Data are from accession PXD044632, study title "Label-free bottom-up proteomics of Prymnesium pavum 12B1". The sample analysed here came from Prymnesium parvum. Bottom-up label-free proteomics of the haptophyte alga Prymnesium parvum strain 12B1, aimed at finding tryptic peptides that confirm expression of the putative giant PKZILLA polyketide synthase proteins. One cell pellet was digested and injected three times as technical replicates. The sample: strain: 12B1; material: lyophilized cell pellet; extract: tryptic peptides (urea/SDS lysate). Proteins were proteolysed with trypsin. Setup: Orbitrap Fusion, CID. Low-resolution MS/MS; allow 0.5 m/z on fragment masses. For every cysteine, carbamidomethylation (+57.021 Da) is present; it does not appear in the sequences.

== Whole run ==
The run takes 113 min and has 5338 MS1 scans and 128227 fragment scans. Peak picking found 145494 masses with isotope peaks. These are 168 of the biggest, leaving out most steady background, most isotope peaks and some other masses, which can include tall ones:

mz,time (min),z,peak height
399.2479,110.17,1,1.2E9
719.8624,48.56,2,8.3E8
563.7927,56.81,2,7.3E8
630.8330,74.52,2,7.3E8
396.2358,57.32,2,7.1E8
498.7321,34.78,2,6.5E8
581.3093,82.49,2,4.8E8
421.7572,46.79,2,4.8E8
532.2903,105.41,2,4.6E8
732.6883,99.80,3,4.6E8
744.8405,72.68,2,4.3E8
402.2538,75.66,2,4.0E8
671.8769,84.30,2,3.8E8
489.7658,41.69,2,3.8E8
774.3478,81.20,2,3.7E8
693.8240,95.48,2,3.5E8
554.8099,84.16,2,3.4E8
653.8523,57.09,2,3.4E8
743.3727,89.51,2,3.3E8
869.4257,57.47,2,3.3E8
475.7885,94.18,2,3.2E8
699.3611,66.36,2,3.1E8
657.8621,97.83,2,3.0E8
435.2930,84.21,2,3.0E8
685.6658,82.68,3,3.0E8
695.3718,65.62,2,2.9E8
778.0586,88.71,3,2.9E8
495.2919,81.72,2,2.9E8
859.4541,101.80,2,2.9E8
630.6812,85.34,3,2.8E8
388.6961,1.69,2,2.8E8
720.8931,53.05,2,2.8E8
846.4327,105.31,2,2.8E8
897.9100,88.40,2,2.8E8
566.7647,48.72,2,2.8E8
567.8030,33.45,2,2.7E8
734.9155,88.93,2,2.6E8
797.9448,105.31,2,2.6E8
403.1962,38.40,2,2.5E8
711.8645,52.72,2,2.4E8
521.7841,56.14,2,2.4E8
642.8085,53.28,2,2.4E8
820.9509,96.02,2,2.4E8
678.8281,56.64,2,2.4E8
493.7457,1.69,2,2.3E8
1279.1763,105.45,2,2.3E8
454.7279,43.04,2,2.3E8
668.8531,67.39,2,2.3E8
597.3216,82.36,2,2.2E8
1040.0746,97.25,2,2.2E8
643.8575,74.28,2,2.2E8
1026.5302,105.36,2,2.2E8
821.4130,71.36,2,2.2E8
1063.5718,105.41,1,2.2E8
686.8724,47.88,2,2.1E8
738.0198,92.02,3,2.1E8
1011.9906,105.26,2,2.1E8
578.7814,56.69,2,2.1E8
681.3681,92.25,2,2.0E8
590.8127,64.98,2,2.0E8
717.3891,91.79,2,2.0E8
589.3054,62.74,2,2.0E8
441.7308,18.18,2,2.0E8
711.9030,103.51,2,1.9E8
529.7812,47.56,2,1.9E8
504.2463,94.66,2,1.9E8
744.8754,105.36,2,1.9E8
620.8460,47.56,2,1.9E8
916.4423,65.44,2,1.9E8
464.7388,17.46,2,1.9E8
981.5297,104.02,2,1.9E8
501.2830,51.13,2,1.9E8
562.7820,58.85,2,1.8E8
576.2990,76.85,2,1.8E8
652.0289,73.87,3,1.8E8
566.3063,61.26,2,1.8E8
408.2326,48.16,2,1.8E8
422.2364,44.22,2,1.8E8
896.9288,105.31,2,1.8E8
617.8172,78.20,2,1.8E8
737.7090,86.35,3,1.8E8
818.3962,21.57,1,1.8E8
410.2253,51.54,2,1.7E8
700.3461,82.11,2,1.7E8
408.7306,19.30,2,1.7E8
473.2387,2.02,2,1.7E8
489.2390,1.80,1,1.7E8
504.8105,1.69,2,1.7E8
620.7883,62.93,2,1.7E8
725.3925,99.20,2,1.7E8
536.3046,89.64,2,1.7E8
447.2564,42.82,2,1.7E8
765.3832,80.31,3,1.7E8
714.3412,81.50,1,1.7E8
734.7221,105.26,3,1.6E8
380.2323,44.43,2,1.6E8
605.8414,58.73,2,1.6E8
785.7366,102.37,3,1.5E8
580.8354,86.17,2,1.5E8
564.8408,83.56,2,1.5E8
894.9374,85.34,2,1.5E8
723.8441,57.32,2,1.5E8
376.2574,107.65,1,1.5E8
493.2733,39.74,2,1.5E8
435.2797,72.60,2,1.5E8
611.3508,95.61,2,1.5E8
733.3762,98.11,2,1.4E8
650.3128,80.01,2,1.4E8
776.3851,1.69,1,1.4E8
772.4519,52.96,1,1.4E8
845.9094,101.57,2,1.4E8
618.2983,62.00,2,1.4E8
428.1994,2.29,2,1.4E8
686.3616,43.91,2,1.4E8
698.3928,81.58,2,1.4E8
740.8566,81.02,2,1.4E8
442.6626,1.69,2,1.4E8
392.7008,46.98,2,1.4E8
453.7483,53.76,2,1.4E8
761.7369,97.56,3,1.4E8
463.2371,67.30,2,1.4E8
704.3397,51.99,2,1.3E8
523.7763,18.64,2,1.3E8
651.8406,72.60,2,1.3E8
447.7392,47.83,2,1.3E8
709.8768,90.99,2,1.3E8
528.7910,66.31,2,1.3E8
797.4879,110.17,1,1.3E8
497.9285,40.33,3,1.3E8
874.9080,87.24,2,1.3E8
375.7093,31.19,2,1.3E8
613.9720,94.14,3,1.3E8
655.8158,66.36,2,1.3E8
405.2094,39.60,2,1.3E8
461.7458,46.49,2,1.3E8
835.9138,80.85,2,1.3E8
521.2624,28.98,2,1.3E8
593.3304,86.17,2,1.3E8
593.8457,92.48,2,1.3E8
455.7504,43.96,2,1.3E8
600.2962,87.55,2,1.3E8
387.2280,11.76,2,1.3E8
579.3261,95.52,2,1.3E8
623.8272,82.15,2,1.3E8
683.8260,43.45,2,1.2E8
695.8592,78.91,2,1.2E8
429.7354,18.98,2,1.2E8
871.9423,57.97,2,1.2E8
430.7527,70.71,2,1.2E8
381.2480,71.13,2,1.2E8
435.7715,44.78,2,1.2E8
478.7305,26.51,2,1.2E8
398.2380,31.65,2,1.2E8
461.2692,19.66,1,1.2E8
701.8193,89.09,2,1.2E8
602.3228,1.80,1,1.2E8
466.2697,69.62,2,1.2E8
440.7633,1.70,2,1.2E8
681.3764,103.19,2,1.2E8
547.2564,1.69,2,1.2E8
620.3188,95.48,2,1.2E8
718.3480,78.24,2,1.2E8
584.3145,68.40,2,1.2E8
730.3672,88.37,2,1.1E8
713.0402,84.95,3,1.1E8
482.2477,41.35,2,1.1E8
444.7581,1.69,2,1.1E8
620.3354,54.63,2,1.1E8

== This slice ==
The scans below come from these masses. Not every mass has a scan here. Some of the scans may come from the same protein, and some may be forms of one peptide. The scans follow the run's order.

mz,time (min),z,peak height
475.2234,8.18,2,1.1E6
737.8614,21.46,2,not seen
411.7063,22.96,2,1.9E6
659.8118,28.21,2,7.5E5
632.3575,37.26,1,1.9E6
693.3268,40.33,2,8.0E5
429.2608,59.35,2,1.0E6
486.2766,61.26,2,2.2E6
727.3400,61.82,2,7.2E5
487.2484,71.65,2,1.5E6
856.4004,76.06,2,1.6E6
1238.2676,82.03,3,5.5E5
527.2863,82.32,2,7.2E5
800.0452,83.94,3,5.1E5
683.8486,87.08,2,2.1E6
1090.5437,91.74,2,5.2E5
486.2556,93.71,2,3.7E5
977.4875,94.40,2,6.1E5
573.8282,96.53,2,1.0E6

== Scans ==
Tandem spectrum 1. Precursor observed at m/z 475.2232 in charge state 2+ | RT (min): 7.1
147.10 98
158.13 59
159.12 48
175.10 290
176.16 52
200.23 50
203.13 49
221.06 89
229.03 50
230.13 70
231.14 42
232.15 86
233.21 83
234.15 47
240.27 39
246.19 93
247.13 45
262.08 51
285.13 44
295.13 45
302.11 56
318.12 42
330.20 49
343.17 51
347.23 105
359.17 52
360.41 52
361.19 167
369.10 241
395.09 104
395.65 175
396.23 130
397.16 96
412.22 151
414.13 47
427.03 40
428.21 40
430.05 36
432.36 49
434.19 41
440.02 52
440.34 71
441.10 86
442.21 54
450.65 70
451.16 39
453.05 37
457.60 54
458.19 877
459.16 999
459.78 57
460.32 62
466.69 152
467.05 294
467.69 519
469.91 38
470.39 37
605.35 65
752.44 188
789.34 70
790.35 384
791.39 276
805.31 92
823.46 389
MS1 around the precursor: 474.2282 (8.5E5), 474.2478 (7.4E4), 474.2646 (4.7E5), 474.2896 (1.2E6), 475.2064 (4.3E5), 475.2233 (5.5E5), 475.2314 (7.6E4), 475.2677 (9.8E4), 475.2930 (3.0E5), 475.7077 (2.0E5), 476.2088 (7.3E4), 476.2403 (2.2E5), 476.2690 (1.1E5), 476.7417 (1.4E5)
Assigned peaks: -
ID: no reliable match

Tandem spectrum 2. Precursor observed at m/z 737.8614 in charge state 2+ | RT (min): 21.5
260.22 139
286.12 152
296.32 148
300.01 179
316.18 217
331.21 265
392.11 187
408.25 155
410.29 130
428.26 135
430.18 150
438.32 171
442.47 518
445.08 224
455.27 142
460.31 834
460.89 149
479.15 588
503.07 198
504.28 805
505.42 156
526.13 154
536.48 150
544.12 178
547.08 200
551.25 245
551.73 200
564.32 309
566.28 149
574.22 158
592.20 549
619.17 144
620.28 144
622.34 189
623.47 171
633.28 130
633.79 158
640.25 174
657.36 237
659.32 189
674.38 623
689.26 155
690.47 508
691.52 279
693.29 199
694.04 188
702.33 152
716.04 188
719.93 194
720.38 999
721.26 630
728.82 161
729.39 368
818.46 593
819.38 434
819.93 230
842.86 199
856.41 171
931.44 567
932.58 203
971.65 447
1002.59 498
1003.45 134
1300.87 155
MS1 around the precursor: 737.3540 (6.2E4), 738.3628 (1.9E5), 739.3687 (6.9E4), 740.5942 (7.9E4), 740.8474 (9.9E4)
Assigned peaks: 504.28 = y5 | 619.17 = y6 | 690.47 = y7 | 818.46 = y8 | 931.44 = y9 | 1002.59 = y10 | 544.12 = b6 | 657.36 = b7 | 856.41 = b9 | 971.65 = b10 | 455.27 = b5-H2O | 526.13 = b6-H2O | 640.25 = b7-NH3 | 728.82 = precursor-H2O^2 | 505.42 = y5 iso1 | 691.52 = y7 iso1 | 932.58 = y9 iso1 | 1003.45 = y10 iso1
ID: GSNDVALQADGSGKR
Match confidence: firm

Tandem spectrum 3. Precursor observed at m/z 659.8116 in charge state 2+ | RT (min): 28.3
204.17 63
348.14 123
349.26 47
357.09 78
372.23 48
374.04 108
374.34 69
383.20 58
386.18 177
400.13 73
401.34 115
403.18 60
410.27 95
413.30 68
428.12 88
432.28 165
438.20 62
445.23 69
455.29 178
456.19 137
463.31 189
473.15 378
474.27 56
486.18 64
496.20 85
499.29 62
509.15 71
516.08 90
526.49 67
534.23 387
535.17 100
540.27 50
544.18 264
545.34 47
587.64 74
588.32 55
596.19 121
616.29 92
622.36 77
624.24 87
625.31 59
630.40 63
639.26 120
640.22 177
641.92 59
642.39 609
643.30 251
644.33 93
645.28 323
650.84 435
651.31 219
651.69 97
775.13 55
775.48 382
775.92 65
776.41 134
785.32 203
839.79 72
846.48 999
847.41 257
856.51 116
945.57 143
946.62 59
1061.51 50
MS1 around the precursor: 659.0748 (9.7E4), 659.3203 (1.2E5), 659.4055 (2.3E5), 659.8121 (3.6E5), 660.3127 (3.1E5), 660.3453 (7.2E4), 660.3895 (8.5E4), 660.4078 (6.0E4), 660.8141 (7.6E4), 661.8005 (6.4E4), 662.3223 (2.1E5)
Against scan 2, this peptide measures about 156.10 Da lighter. Shared peaks include that scan's b6 and b9. Shifted by that mass: scan 2's y5 to 348.14 (y4 here), y6 to 463.31 (y5 here), y7 to 534.23 (y6 here), y9 to 775.48 (y8 here), y10 to 846.48 (y9 here).
Assigned peaks: 204.17 = y2 | 348.14 = y4 | 463.31 = y5 | 534.23 = y6 | 775.48 = y8 | 846.48 = y9 | 945.57 = y10 | 374.04 = b4 | 473.15 = b5 | 544.18 = b6 | 785.32 = b8 | 856.51 = b9 | 645.28 = y7-NH3 | 357.09 = b4-NH3 | 455.29 = b5-H2O | 639.26 = b7-H2O | 640.22 = b7-NH3 | 650.84 = precursor-H2O^2 | 474.27 = b5 iso1 | 535.17 = y6 iso1 | 545.34 = b6 iso1 | 847.41 = y9 iso1 | 946.62 = y10 iso1
ID: GSNDVALQADGSGK
Match confidence: firm

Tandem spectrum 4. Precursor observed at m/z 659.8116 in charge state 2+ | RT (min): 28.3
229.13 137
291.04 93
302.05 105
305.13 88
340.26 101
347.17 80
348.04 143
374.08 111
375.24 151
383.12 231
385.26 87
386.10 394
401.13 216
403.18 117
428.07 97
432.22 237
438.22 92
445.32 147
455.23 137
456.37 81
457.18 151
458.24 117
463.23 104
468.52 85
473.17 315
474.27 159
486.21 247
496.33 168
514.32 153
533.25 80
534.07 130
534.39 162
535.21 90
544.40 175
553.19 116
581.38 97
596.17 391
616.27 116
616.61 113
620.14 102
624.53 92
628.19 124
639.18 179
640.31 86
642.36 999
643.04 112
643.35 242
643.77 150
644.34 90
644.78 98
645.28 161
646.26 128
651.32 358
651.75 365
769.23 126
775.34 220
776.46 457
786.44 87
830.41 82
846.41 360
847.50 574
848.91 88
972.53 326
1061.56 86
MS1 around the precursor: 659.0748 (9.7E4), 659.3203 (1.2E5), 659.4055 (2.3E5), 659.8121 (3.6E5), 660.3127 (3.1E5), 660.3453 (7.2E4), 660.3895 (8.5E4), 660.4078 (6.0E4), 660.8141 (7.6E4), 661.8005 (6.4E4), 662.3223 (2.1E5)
Same precursor as scan 3 and at about the same time. The peaks in common include scan 3's b4, b5, y4, y5, y8 and y9.
Assigned peaks: 291.04 = y3 | 348.04 = y4 | 463.23 = y5 | 775.34 = y8 | 846.41 = y9 | 374.08 = b4 | 473.17 = b5 | 645.28 = y7-NH3 | 455.23 = b5-H2O | 651.75 = precursor-NH3^2
ID: GSNDVALQADGSGK
Match confidence: firm

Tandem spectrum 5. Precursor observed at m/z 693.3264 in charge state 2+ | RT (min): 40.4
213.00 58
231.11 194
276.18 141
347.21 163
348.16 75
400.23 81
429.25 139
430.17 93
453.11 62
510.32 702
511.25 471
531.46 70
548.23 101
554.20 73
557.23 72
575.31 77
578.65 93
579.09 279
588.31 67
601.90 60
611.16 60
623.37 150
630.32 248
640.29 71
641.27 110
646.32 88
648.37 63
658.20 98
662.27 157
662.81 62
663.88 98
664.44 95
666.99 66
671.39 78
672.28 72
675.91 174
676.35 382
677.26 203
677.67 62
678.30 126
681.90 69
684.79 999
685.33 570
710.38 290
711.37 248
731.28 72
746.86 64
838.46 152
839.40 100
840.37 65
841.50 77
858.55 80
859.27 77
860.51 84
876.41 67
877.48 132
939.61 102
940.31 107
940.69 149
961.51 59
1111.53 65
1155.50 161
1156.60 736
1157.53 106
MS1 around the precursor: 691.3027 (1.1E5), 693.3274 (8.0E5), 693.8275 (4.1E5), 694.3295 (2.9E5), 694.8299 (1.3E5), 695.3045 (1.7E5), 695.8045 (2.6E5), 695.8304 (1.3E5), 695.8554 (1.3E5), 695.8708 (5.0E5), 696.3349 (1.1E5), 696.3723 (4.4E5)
Assigned peaks: 276.18 = y2 | 347.21 = y3 | 510.32 = y4 | 623.37 = y5 | 710.38 = y6 | 838.46 = y7 | 939.61 = y8 | 1155.50 = y10 | 231.11 = b2 | 548.23 = b5 | 676.35 = b6 | 876.41 = b8 | 213.00 = b2-H2O | 429.25 = b4-H2O | 658.20 = b6-H2O | 648.37 = a6 | 684.79 = precursor-H2O^2 | 677.26 = b6 iso1 | 839.40 = y7 iso1
ID: TESETQSIYATR
Match confidence: firm

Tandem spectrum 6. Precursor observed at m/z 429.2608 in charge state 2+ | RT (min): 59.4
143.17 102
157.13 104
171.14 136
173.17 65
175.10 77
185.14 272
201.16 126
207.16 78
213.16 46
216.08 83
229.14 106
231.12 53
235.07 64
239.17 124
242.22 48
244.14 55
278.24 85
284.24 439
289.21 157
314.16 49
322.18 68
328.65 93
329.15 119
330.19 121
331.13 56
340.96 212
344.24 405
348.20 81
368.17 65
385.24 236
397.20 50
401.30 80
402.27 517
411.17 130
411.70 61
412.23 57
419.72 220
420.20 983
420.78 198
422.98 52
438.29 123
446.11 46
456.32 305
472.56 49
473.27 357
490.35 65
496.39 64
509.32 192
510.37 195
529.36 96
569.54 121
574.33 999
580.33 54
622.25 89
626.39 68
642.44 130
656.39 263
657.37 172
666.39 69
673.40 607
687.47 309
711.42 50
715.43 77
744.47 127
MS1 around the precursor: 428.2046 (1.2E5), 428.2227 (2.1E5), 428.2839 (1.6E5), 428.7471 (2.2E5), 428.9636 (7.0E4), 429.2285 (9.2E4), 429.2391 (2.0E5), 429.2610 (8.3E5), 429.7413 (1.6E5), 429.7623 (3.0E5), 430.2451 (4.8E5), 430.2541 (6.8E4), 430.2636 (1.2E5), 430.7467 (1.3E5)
Assigned peaks: 175.10 = y1 | 289.21 = y2 | 402.27 = y3 | 473.27 = y4 | 574.33 = y5 | 687.47 = y6 | 344.24 = y6^2 | 171.14 = b2 | 284.24 = b3 | 385.24 = b4 | 456.32 = b5 | 157.13 = y1-H2O | 438.29 = b5-H2O | 666.39 = b7-NH3 | 143.17 = a2 | 420.20 = precursor-H2O^2
ID: GLITALNR
Match confidence: firm

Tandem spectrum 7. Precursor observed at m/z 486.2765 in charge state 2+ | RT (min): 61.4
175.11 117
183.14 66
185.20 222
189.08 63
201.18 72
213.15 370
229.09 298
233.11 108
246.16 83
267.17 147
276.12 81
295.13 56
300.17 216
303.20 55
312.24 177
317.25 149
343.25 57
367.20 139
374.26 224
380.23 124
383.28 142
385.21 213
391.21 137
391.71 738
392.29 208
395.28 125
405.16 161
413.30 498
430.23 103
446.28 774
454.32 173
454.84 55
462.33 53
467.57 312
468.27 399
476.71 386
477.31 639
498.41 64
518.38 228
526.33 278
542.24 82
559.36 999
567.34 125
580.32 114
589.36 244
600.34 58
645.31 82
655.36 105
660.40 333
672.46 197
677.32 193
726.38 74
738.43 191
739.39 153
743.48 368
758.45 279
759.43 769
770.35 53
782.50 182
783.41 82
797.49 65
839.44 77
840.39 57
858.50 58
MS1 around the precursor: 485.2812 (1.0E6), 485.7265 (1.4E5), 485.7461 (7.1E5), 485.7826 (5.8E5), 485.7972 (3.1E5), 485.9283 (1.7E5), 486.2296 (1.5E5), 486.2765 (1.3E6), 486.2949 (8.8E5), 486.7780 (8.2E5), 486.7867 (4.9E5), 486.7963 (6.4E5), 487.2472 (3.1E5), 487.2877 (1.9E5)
Assigned peaks: 175.11 = y1 | 246.16 = y2 | 317.25 = y3 | 446.28 = y4 | 559.36 = y5 | 672.46 = y6 | 743.48 = y7 | 858.50 = y8 | 229.09 = b2 | 300.17 = b3 | 413.30 = b4 | 526.33 = b5 | 655.36 = b6 | 797.49 = b8 | 395.28 = b4-H2O | 201.18 = a2 | 498.41 = a5 | 477.31 = precursor-H2O^2
ID: LDALIEAAR
Match confidence: firm

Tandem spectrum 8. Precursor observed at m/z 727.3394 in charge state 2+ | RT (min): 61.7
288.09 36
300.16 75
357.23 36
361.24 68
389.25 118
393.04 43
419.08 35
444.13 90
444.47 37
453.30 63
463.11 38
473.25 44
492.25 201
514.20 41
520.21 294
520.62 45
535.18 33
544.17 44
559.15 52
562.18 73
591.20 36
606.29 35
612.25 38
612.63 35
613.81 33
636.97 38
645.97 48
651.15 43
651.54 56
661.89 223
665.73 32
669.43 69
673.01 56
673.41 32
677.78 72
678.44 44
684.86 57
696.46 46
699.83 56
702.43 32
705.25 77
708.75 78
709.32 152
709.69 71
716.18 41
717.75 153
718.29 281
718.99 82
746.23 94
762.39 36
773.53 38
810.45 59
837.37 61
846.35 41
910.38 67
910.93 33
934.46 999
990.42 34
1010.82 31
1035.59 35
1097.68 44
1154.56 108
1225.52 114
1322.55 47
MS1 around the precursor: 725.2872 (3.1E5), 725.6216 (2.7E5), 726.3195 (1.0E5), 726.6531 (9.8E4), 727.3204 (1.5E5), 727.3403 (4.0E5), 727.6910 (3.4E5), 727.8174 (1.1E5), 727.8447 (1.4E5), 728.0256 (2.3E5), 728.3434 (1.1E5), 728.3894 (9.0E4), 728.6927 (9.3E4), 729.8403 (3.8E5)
Assigned peaks: 837.37 = y8 | 934.46 = y9 | 1154.56 = y11 | 1225.52 = y12 | 1322.55 = y13 | 661.89 = y13^2 | 300.16 = b3 | 357.23 = b4 | 520.21 = b5 | 1035.59 = b10 | 492.25 = a5 | 718.29 = precursor-H2O^2
ID: MPAGYPSVTMQGSK
Match confidence: firm

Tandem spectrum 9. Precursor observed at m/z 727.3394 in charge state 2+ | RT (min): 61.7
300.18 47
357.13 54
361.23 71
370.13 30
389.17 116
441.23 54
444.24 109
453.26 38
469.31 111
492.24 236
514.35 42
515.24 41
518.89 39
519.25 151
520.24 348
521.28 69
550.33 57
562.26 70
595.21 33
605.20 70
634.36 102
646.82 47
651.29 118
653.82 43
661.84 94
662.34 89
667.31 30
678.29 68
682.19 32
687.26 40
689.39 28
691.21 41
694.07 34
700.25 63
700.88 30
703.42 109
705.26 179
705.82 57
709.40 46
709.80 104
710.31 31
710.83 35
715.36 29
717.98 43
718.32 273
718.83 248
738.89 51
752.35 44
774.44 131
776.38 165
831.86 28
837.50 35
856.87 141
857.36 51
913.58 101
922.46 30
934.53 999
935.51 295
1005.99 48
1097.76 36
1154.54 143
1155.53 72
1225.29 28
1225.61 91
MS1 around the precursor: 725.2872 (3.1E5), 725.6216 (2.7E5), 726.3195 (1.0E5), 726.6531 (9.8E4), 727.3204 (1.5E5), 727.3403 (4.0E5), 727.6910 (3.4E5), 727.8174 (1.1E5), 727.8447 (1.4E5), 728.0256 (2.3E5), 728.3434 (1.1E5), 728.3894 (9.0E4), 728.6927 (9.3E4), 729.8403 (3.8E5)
The same precursor as scan 8 and at about the same time. Shared peaks include that scan's b3, b4, b5, y8, y9, y11, y12 and y13^2.
Assigned peaks: 550.33 = y5 | 651.29 = y6 | 837.50 = y8 | 934.53 = y9 | 1154.54 = y11 | 1225.61 = y12 | 661.84 = y13^2 | 300.18 = b3 | 357.13 = b4 | 520.24 = b5 | 634.36 = y6-NH3 | 492.24 = a5 | 718.32 = precursor-H2O^2 | 521.28 = b5 iso1 | 935.51 = y9 iso1 | 1155.53 = y11 iso1
ID: MPAGYPSVTMQGSK
Match confidence: firm

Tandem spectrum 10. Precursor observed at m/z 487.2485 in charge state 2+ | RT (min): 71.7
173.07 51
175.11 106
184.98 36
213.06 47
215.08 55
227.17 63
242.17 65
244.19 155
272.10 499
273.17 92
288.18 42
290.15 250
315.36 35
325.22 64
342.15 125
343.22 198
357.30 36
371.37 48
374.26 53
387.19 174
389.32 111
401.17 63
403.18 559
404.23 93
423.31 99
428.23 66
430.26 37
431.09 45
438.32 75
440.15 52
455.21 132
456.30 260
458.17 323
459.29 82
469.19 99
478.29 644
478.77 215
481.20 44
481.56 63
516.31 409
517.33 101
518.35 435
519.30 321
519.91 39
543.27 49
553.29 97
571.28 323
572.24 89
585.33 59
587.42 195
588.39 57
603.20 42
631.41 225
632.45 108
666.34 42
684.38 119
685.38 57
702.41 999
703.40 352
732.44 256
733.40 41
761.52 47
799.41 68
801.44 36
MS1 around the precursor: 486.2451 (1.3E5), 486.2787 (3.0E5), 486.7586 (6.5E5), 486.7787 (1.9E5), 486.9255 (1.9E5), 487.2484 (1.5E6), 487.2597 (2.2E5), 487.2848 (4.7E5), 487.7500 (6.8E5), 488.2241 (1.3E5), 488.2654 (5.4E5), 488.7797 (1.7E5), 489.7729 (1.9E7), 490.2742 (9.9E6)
Assigned peaks: 175.11 = y1 | 290.15 = y2 | 403.18 = y3 | 516.31 = y4 | 587.42 = y5 | 702.41 = y6 | 801.44 = y7 | 173.07 = b2 | 272.10 = b3 | 387.19 = b4 | 458.17 = b5 | 571.28 = b6 | 684.38 = b7 | 799.41 = b8 | 440.15 = b5-H2O | 553.29 = b6-H2O | 666.34 = b7-H2O | 244.19 = a3 | 543.27 = a6 | 478.29 = precursor-H2O^2 | 404.23 = y3 iso1 | 459.29 = b5 iso1 | 517.33 = y4 iso1 | 572.24 = b6 iso1 | 588.39 = y5 iso1 | 703.40 = y6 iso1
ID: DGVDAILDR
Match confidence: firm

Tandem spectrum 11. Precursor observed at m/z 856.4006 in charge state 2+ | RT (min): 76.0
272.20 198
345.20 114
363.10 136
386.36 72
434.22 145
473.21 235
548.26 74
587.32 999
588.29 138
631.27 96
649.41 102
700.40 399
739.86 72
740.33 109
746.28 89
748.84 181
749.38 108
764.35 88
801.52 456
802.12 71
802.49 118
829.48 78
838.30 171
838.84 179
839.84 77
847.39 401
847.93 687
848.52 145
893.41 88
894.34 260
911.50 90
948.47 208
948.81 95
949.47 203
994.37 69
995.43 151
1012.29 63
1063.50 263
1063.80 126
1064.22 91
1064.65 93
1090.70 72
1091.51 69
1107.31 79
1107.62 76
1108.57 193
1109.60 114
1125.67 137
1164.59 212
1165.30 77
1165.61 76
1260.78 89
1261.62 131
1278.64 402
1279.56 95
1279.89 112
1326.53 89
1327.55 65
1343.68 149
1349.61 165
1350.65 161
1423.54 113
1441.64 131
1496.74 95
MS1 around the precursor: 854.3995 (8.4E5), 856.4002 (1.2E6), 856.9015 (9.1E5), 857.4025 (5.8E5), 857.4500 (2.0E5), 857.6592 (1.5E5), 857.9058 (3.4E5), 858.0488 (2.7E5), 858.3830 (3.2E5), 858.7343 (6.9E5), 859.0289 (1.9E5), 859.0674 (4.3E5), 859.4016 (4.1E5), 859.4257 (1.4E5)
Assigned peaks: 272.20 = y2 | 386.36 = y3 | 473.21 = y4 | 587.32 = y5 | 700.40 = y6 | 801.52 = y7 | 948.47 = y8 | 1063.50 = y9 | 1164.59 = y10 | 1278.64 = y11 | 1349.61 = y12 | 1496.74 = y13 | 748.84 = y13^2 | 363.10 = b3 | 434.22 = b4 | 548.26 = b5 | 649.41 = b6 | 764.35 = b7 | 911.50 = b8 | 1125.67 = b10 | 1326.53 = b12 | 1261.62 = y11-NH3 | 739.86 = y13-H2O^2 | 345.20 = b3-H2O | 631.27 = b6-H2O | 746.28 = b7-H2O | 893.41 = b8-H2O | 894.34 = b8-NH3 | 994.37 = b9-H2O | 995.43 = b9-NH3 | 1107.62 = b10-H2O | 1108.57 = b10-NH3 | 1423.54 = b13-NH3 | 847.39 = precursor-H2O^2 | 588.29 = y5 iso1 | 1109.60 = b10-NH3 iso1 | 1279.56 = y11 iso1 | 1327.55 = b12 iso1 | 1350.65 = y12 iso1
ID: NTFANTDFTINSNPR
Match confidence: firm

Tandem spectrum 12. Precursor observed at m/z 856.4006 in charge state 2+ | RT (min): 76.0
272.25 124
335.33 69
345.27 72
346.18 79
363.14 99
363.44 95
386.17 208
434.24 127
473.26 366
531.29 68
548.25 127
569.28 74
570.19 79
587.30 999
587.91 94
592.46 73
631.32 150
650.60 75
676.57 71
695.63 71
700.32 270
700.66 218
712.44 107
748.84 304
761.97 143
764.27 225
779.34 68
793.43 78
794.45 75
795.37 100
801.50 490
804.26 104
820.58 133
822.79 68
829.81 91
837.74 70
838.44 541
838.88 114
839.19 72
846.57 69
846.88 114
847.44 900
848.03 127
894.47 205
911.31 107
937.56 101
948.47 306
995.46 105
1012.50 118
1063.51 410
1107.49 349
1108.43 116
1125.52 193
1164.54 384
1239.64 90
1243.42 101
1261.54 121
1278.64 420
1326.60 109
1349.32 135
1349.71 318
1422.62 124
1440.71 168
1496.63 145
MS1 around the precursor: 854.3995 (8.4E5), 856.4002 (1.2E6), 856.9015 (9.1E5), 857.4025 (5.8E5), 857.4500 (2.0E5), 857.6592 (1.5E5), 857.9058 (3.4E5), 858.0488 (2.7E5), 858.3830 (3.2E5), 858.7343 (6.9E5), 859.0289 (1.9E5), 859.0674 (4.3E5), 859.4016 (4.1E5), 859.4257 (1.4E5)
The same precursor as scan 11 and at about the same time. Recurring here: scan 11's y7, y8, y9, y10, y11, y12, y13 and y13^2.
Assigned peaks: 272.25 = y2 | 386.17 = y3 | 473.26 = y4 | 587.30 = y5 | 700.32 = y6 | 801.50 = y7 | 948.47 = y8 | 1063.51 = y9 | 1164.54 = y10 | 1278.64 = y11 | 1349.71 = y12 | 1496.63 = y13 | 748.84 = y13^2 | 363.14 = b3 | 434.24 = b4 | 548.25 = b5 | 764.27 = b7 | 911.31 = b8 | 1012.50 = b9 | 1125.52 = b10 | 1239.64 = b11 | 1326.60 = b12 | 1440.71 = b13 | 569.28 = y5-H2O | 570.19 = y5-NH3 | 1261.54 = y11-NH3 | 345.27 = b3-H2O | 346.18 = b3-NH3 | 531.29 = b5-NH3 | 631.32 = b6-H2O | 995.46 = b9-NH3 | 1107.49 = b10-H2O | 1422.62 = b13-H2O | 335.33 = a3 | 847.44 = precursor-H2O^2 | 1108.43 = b10-H2O iso1
ID: NTFANTDFTINSNPR
Match confidence: firm

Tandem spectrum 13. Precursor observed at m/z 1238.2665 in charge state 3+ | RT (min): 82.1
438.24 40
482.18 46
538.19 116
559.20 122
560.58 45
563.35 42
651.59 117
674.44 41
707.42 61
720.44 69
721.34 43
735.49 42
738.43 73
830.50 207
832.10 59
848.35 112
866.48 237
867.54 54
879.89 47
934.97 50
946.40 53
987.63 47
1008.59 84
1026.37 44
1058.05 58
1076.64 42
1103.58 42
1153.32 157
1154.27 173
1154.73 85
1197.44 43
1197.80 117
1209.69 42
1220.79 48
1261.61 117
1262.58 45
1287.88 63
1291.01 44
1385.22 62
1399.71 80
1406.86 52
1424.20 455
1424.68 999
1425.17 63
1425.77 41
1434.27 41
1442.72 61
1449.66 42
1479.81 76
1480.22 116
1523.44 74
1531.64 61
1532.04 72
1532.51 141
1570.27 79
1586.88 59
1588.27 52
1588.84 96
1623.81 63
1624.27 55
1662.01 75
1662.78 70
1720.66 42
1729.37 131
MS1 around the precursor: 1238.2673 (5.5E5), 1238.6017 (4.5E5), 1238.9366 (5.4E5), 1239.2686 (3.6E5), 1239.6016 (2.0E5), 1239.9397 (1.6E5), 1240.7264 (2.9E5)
Assigned peaks: 559.20 = y5 | 674.44 = y6 | 830.50 = y8 | 1103.58 = y11 | 1261.61 = y13 | 1154.27 = y23^2 | 1197.80 = y24^2 | 1424.20 = y29^2 | 1532.04 = y31^2 | 1588.27 = y32^2 | 1623.81 = y33^2 | 538.19 = b7 | 738.43 = b9 | 866.48 = b10 | 1406.86 = b16 | 720.44 = b9-H2O | 848.35 = b10-H2O | 651.59 = b8 or b15-H2O^2 | 867.54 = b10 iso1 | 1262.58 = y13 iso1
ID: GGAAPLALSQPTPASSPPVHQSPSTDASSADGVDAALER
Match confidence: good

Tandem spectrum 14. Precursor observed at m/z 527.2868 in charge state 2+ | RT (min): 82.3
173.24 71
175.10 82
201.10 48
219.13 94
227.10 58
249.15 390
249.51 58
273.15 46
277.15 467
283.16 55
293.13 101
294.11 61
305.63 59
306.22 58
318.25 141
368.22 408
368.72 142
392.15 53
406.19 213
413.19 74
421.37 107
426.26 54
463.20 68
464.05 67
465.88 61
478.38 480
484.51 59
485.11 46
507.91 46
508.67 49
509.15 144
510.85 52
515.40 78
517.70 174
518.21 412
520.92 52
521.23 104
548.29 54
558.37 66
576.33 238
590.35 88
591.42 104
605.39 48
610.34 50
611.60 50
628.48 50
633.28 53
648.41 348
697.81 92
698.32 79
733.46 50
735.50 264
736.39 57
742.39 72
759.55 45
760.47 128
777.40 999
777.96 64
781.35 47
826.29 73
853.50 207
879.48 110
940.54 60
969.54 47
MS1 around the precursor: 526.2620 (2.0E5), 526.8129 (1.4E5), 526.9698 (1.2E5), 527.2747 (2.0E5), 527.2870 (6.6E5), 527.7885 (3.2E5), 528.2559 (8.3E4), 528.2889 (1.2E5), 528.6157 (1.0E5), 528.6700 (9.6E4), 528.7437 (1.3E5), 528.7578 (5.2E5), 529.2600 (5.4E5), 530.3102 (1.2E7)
Assigned peaks: 175.10 = y1 | 421.37 = y3 | 478.38 = y4 | 591.42 = y5 | 648.41 = y6 | 777.40 = y7 | 940.54 = y8 | 277.15 = b2 | 406.19 = b3 | 463.20 = b4 | 576.33 = b5 | 633.28 = b6 | 879.48 = b8 | 760.47 = y7-NH3 | 558.37 = b5-H2O | 249.15 = a2 | 548.29 = a5 | 605.39 = a6 | 518.21 = precursor-H2O^2
ID: LYEGLGFVR
Match confidence: firm

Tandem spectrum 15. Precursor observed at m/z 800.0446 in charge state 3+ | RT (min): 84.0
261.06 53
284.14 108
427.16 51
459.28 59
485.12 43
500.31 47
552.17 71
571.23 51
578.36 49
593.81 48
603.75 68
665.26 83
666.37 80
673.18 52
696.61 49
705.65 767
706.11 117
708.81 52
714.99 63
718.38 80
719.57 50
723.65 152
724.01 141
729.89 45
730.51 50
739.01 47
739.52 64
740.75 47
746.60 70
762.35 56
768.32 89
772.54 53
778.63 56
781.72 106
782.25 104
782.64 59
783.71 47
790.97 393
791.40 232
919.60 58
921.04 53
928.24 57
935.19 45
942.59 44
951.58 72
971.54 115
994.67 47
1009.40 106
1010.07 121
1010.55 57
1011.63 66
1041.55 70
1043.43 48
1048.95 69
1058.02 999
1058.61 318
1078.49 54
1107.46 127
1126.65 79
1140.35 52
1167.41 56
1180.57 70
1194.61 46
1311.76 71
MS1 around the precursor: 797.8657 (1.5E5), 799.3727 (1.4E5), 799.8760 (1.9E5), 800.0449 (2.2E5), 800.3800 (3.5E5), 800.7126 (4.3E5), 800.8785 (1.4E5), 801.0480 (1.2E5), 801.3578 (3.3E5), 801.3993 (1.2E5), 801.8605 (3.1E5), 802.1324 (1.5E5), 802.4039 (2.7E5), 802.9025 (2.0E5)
Assigned peaks: 261.06 = y2 | 673.18 = y5 | 1043.43 = y9 | 1009.40 = y18^2 | 1058.02 = y19^2 | 705.65 = y19^3 | 1107.46 = y20^2 | 284.14 = b3 | 1041.55 = b10 | 1126.65 = b21^2 | 768.32 = y6-H2O
ID: SPVPPTYDAIEQGSAVICDHNK
Match confidence: good

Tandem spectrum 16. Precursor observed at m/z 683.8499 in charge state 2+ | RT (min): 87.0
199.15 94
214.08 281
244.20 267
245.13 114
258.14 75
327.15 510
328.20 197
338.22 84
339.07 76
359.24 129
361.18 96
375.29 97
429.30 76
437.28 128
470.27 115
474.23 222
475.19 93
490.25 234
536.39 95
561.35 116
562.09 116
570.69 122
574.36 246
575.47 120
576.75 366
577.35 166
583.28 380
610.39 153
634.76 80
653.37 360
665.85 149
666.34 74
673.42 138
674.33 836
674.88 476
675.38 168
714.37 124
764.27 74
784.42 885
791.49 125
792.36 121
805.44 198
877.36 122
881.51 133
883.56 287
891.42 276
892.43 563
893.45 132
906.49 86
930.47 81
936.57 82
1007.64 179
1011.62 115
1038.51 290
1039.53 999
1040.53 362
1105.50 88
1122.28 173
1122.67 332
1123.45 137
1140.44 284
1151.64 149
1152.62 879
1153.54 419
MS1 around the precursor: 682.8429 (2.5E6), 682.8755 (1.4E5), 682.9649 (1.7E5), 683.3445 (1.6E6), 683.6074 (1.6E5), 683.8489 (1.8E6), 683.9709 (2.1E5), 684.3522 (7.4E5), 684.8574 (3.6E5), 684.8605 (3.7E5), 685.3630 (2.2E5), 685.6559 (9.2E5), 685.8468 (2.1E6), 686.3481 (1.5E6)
Assigned peaks: 375.29 = y3 | 490.25 = y4 | 653.37 = y5 | 327.15 = y5^2 | 784.42 = y6 | 883.56 = y7 | 1011.62 = y8 | 1140.44 = y9 | 583.28 = b5 | 714.37 = b6 | 877.36 = b7 | 338.22 = b3-H2O | 199.15 = a2 | 674.88 = precursor-H2O^2
ID: LIEQVMYDSIR
Match confidence: firm

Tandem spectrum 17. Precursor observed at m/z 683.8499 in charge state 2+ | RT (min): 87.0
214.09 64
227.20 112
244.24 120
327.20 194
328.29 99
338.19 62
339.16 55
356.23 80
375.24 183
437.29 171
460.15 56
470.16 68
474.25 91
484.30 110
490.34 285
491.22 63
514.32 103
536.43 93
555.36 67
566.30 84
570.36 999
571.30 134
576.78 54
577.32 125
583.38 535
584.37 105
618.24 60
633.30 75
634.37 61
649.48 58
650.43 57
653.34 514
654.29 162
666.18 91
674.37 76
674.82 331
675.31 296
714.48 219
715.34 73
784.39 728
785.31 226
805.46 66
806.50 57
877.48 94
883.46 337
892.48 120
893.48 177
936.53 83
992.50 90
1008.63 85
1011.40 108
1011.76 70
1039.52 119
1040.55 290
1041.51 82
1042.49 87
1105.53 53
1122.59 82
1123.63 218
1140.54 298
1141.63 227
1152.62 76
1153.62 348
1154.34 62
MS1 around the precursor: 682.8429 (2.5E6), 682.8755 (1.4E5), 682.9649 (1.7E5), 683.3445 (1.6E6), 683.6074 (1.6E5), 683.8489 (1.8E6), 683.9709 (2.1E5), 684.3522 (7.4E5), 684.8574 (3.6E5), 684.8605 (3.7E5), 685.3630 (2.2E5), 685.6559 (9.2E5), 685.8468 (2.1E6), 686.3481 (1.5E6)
The same precursor as scan 16 and at about the same time. The peaks in common include scan 16's y3, y4, y5, y5^2, y6, y7, y8 and y9.
Assigned peaks: 375.24 = y3 | 490.34 = y4 | 653.34 = y5 | 327.20 = y5^2 | 784.39 = y6 | 883.46 = y7 | 1011.40 = y8 | 1140.54 = y9 | 227.20 = b2 | 356.23 = b3 | 484.30 = b4 | 583.38 = b5 | 714.48 = b6 | 877.48 = b7 | 992.50 = b8 | 1122.59 = y9-H2O | 338.19 = b3-H2O | 566.30 = b5-NH3 | 555.36 = a5 | 674.82 = precursor-H2O^2 | 491.22 = y4 iso1 | 584.37 = b5 iso1 | 654.29 = y5 iso1 | 715.34 = b6 iso1 | 785.31 = y6 iso1 | 1141.63 = y9 iso1
ID: LIEQVMYDSIR
Match confidence: firm

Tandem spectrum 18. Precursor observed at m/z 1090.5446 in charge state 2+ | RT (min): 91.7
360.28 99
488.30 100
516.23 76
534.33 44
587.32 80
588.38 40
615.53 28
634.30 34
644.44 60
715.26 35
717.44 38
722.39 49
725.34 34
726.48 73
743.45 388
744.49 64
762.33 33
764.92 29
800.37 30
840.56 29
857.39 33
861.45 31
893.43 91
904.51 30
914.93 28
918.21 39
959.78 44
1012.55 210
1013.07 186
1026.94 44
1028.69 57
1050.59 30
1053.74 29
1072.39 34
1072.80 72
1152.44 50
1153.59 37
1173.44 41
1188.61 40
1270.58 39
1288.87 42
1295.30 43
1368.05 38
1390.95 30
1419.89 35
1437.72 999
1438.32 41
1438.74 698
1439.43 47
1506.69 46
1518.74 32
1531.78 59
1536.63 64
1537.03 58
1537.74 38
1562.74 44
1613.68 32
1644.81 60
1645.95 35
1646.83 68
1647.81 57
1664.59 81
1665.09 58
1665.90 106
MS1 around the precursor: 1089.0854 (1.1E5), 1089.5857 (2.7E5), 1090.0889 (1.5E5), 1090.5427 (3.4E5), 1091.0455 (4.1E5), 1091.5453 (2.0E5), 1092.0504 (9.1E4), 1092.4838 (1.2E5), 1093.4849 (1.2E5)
Assigned peaks: 360.28 = y4 | 534.33 = y6 | 762.33 = y8 | 893.43 = y9 | 1152.44 = y12 | 1437.72 = y15 | 1664.59 = y17 | 1012.55 = y20^2 | 644.44 = b6 | 743.45 = b7 | 840.56 = b8 | 1028.69 = b10 | 1531.78 = b15 | 1518.74 = y16-H2O | 725.34 = b7-H2O | 726.48 = b7-NH3 | 1270.58 = b13-NH3 | 488.30 = a5 | 1188.61 = a12 | 1153.59 = y12 iso1
ID: GVPYVQVPTSSTAMIDSSVGGK
Match confidence: firm

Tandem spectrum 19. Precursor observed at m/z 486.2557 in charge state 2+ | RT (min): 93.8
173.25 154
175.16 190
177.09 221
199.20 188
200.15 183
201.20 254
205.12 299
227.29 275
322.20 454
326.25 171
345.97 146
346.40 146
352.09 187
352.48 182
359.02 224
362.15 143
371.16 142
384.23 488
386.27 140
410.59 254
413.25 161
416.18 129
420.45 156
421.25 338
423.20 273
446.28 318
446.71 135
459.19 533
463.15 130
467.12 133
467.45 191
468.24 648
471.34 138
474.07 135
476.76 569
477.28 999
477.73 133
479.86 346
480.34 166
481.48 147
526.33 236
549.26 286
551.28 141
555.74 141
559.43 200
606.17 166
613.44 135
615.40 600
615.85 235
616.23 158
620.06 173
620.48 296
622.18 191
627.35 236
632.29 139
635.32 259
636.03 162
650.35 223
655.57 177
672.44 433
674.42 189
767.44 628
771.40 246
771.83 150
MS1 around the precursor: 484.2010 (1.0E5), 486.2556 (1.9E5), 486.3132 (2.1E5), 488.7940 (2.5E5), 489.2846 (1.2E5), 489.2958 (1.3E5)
Assigned peaks: 175.16 = y1 | 322.20 = y2 | 421.25 = y3 | 549.26 = y4 | 620.48 = y5 | 767.44 = y6 | 384.23 = y6^2 | 205.12 = b2 | 352.09 = b3 | 423.20 = b4 | 551.28 = b5 | 650.35 = b6 | 632.29 = b6-H2O | 177.09 = a2 | 477.28 = precursor-H2O^2
ID: GFFAQVFR
Match confidence: firm

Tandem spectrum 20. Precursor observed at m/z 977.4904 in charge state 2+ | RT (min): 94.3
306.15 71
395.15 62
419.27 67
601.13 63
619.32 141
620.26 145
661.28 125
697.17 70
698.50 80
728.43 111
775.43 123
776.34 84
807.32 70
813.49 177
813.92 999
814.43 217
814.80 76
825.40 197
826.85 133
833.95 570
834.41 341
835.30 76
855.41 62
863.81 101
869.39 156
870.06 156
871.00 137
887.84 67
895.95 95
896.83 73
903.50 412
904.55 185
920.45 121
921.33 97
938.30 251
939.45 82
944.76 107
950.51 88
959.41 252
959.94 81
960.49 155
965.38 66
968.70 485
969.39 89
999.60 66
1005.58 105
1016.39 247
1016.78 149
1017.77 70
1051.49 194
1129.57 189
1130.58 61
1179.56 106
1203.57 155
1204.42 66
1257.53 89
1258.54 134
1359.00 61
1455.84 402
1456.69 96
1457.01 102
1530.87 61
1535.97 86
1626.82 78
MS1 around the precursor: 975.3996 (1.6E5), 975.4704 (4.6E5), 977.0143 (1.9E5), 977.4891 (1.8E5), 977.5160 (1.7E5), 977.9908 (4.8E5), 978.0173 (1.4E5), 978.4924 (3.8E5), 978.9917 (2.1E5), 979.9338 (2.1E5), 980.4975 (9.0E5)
Assigned peaks: 306.15 = y2 | 419.27 = y3 | 661.28 = y5 | 775.43 = y6 | 903.50 = y7 | 1016.39 = y8 | 1129.57 = y9 | 1257.53 = y10 | 1455.84 = y12 | 728.43 = y12^2 | 833.95 = y14^2 | 869.39 = y15^2 | 697.17 = b7 | 825.40 = b8 | 938.30 = b9 | 1051.49 = b10 | 1179.56 = b11 | 1535.97 = b14 | 999.60 = y8-NH3 | 807.32 = b8-H2O | 920.45 = b9-H2O | 968.70 = precursor-H2O^2 | 904.55 = y7 iso1 | 939.45 = b9 iso1 | 1130.58 = y9 iso1 | 1456.69 = y12 iso1
ID: DTAPNPTQILQNNQLMR
Match confidence: firm

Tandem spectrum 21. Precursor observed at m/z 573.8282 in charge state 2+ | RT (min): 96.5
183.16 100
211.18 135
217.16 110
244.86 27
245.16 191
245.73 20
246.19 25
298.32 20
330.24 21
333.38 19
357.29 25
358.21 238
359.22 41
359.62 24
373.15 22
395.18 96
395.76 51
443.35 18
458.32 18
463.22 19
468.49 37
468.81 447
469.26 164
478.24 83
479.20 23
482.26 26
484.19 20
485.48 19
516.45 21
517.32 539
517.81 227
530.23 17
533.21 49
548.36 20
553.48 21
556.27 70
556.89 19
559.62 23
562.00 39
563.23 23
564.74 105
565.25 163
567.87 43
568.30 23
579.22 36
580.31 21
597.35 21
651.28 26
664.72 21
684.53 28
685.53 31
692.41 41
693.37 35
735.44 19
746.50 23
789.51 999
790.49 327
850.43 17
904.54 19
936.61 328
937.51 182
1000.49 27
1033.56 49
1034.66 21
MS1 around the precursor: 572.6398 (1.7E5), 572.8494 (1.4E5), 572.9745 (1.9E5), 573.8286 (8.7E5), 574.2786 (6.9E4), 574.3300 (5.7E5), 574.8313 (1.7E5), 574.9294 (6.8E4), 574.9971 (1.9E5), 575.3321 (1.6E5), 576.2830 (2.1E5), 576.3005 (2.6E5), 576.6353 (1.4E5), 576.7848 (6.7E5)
Assigned peaks: 478.24 = y4 | 579.22 = y5 | 692.41 = y6 | 789.51 = y7 | 395.18 = y7^2 | 936.61 = y8 | 468.81 = y8^2 | 1033.56 = y9 | 517.32 = y9^2 | 211.18 = b2 | 358.21 = b3 | 568.30 = b5 | 1000.49 = b9 | 183.16 = a2 | 330.24 = a3 | 564.74 = precursor-H2O^2 | 359.22 = b3 iso1 | 479.20 = y4 iso1 | 790.49 = y7 iso1 | 937.51 = y8 iso1 | 1034.66 = y9 iso1
ID: IPFPLTPSFK
Match confidence: firm

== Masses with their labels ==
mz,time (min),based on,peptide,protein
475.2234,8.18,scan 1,no label,-
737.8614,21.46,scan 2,GSNDVALQADGSGKR,Uncharacterized protein (A0AB34IN34)
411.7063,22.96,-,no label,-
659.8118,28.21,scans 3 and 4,GSNDVALQADGSGK,Uncharacterized protein (A0AB34IN34)
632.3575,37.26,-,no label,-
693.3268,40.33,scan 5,TESETQSIYATR,inositol-polyphosphate 5-phosphatase (A0AB34JZS0)
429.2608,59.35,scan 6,GLITALNR,tyrosine--tRNA ligase (A0AB34IGG9)
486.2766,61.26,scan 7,LDALIEAAR,tyrosine--tRNA ligase (A0AB34IGG9)
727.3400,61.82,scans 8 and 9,MPAGYPSVTMQGSK,Uncharacterized protein (A0AB34IN34)
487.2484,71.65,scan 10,DGVDAILDR,tyrosine--tRNA ligase (A0AB34IGG9)
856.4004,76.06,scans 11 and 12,NTFANTDFTINSNPR,Uncharacterized protein (A0AB34IN34)
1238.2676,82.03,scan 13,GGAAPLALSQPTPASSPPVHQSPSTDASSADGVDAALER,tyrosine--tRNA ligase (A0AB34IGG9)
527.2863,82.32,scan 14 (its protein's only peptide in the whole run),LYEGLGFVR,N-acetyltransferase domain-containing protein (A0AB34K6E9) (rests on one peptide)
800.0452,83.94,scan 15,SPVPPTYDAIEQGSAVICDHNK,inositol-polyphosphate 5-phosphatase (A0AB34JZS0)
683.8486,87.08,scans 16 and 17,LIEQVMYDSIR,3-dehydroquinate synthase (A0AB34JDK8)
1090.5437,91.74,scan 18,GVPYVQVPTSSTAMIDSSVGGK,3-dehydroquinate synthase (A0AB34JDK8)
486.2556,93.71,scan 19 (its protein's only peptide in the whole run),GFFAQVFR,Ubiquitin thioesterase OTU (A0AB34IGU7) (rests on one peptide)
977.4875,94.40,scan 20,DTAPNPTQILQNNQLMR,ER membrane protein complex subunit 3 (A0AB34JBN8)
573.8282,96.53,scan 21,IPFPLTPSFK,ER membrane protein complex subunit 3 (A0AB34JBN8)

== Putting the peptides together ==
- Scans 2, 3, 4, 8, 9, 11 and 12: 4 peptides of Uncharacterized protein (AB1Y20_013014, A0AB34IN34). These scans cover residues 176-190, 279-293 and 323-336 of its 1117 residues.
- Scans 5 and 15: 2 peptides of inositol-polyphosphate 5-phosphatase (AB1Y20_016096, A0AB34JZS0). These scans cover residues 204-215 and 418-439 of its 447 residues.
- Scans 6, 7, 10 and 13: 4 peptides of tyrosine--tRNA ligase (AB1Y20_013694, A0AB34IGG9). These scans cover residues 8-55, 375-382 and 721-729 of its 756 residues.
- Scans 16, 17 and 18: 2 peptides of 3-dehydroquinate synthase (AB1Y20_023263, A0AB34JDK8). These scans cover residues 161-182 and 254-264 of its 430 residues.
- Scans 20 and 21: 2 peptides of ER membrane protein complex subunit 3 (AB1Y20_002421, A0AB34JBN8). These scans cover residues 39-55 and 138-147 of its 257 residues.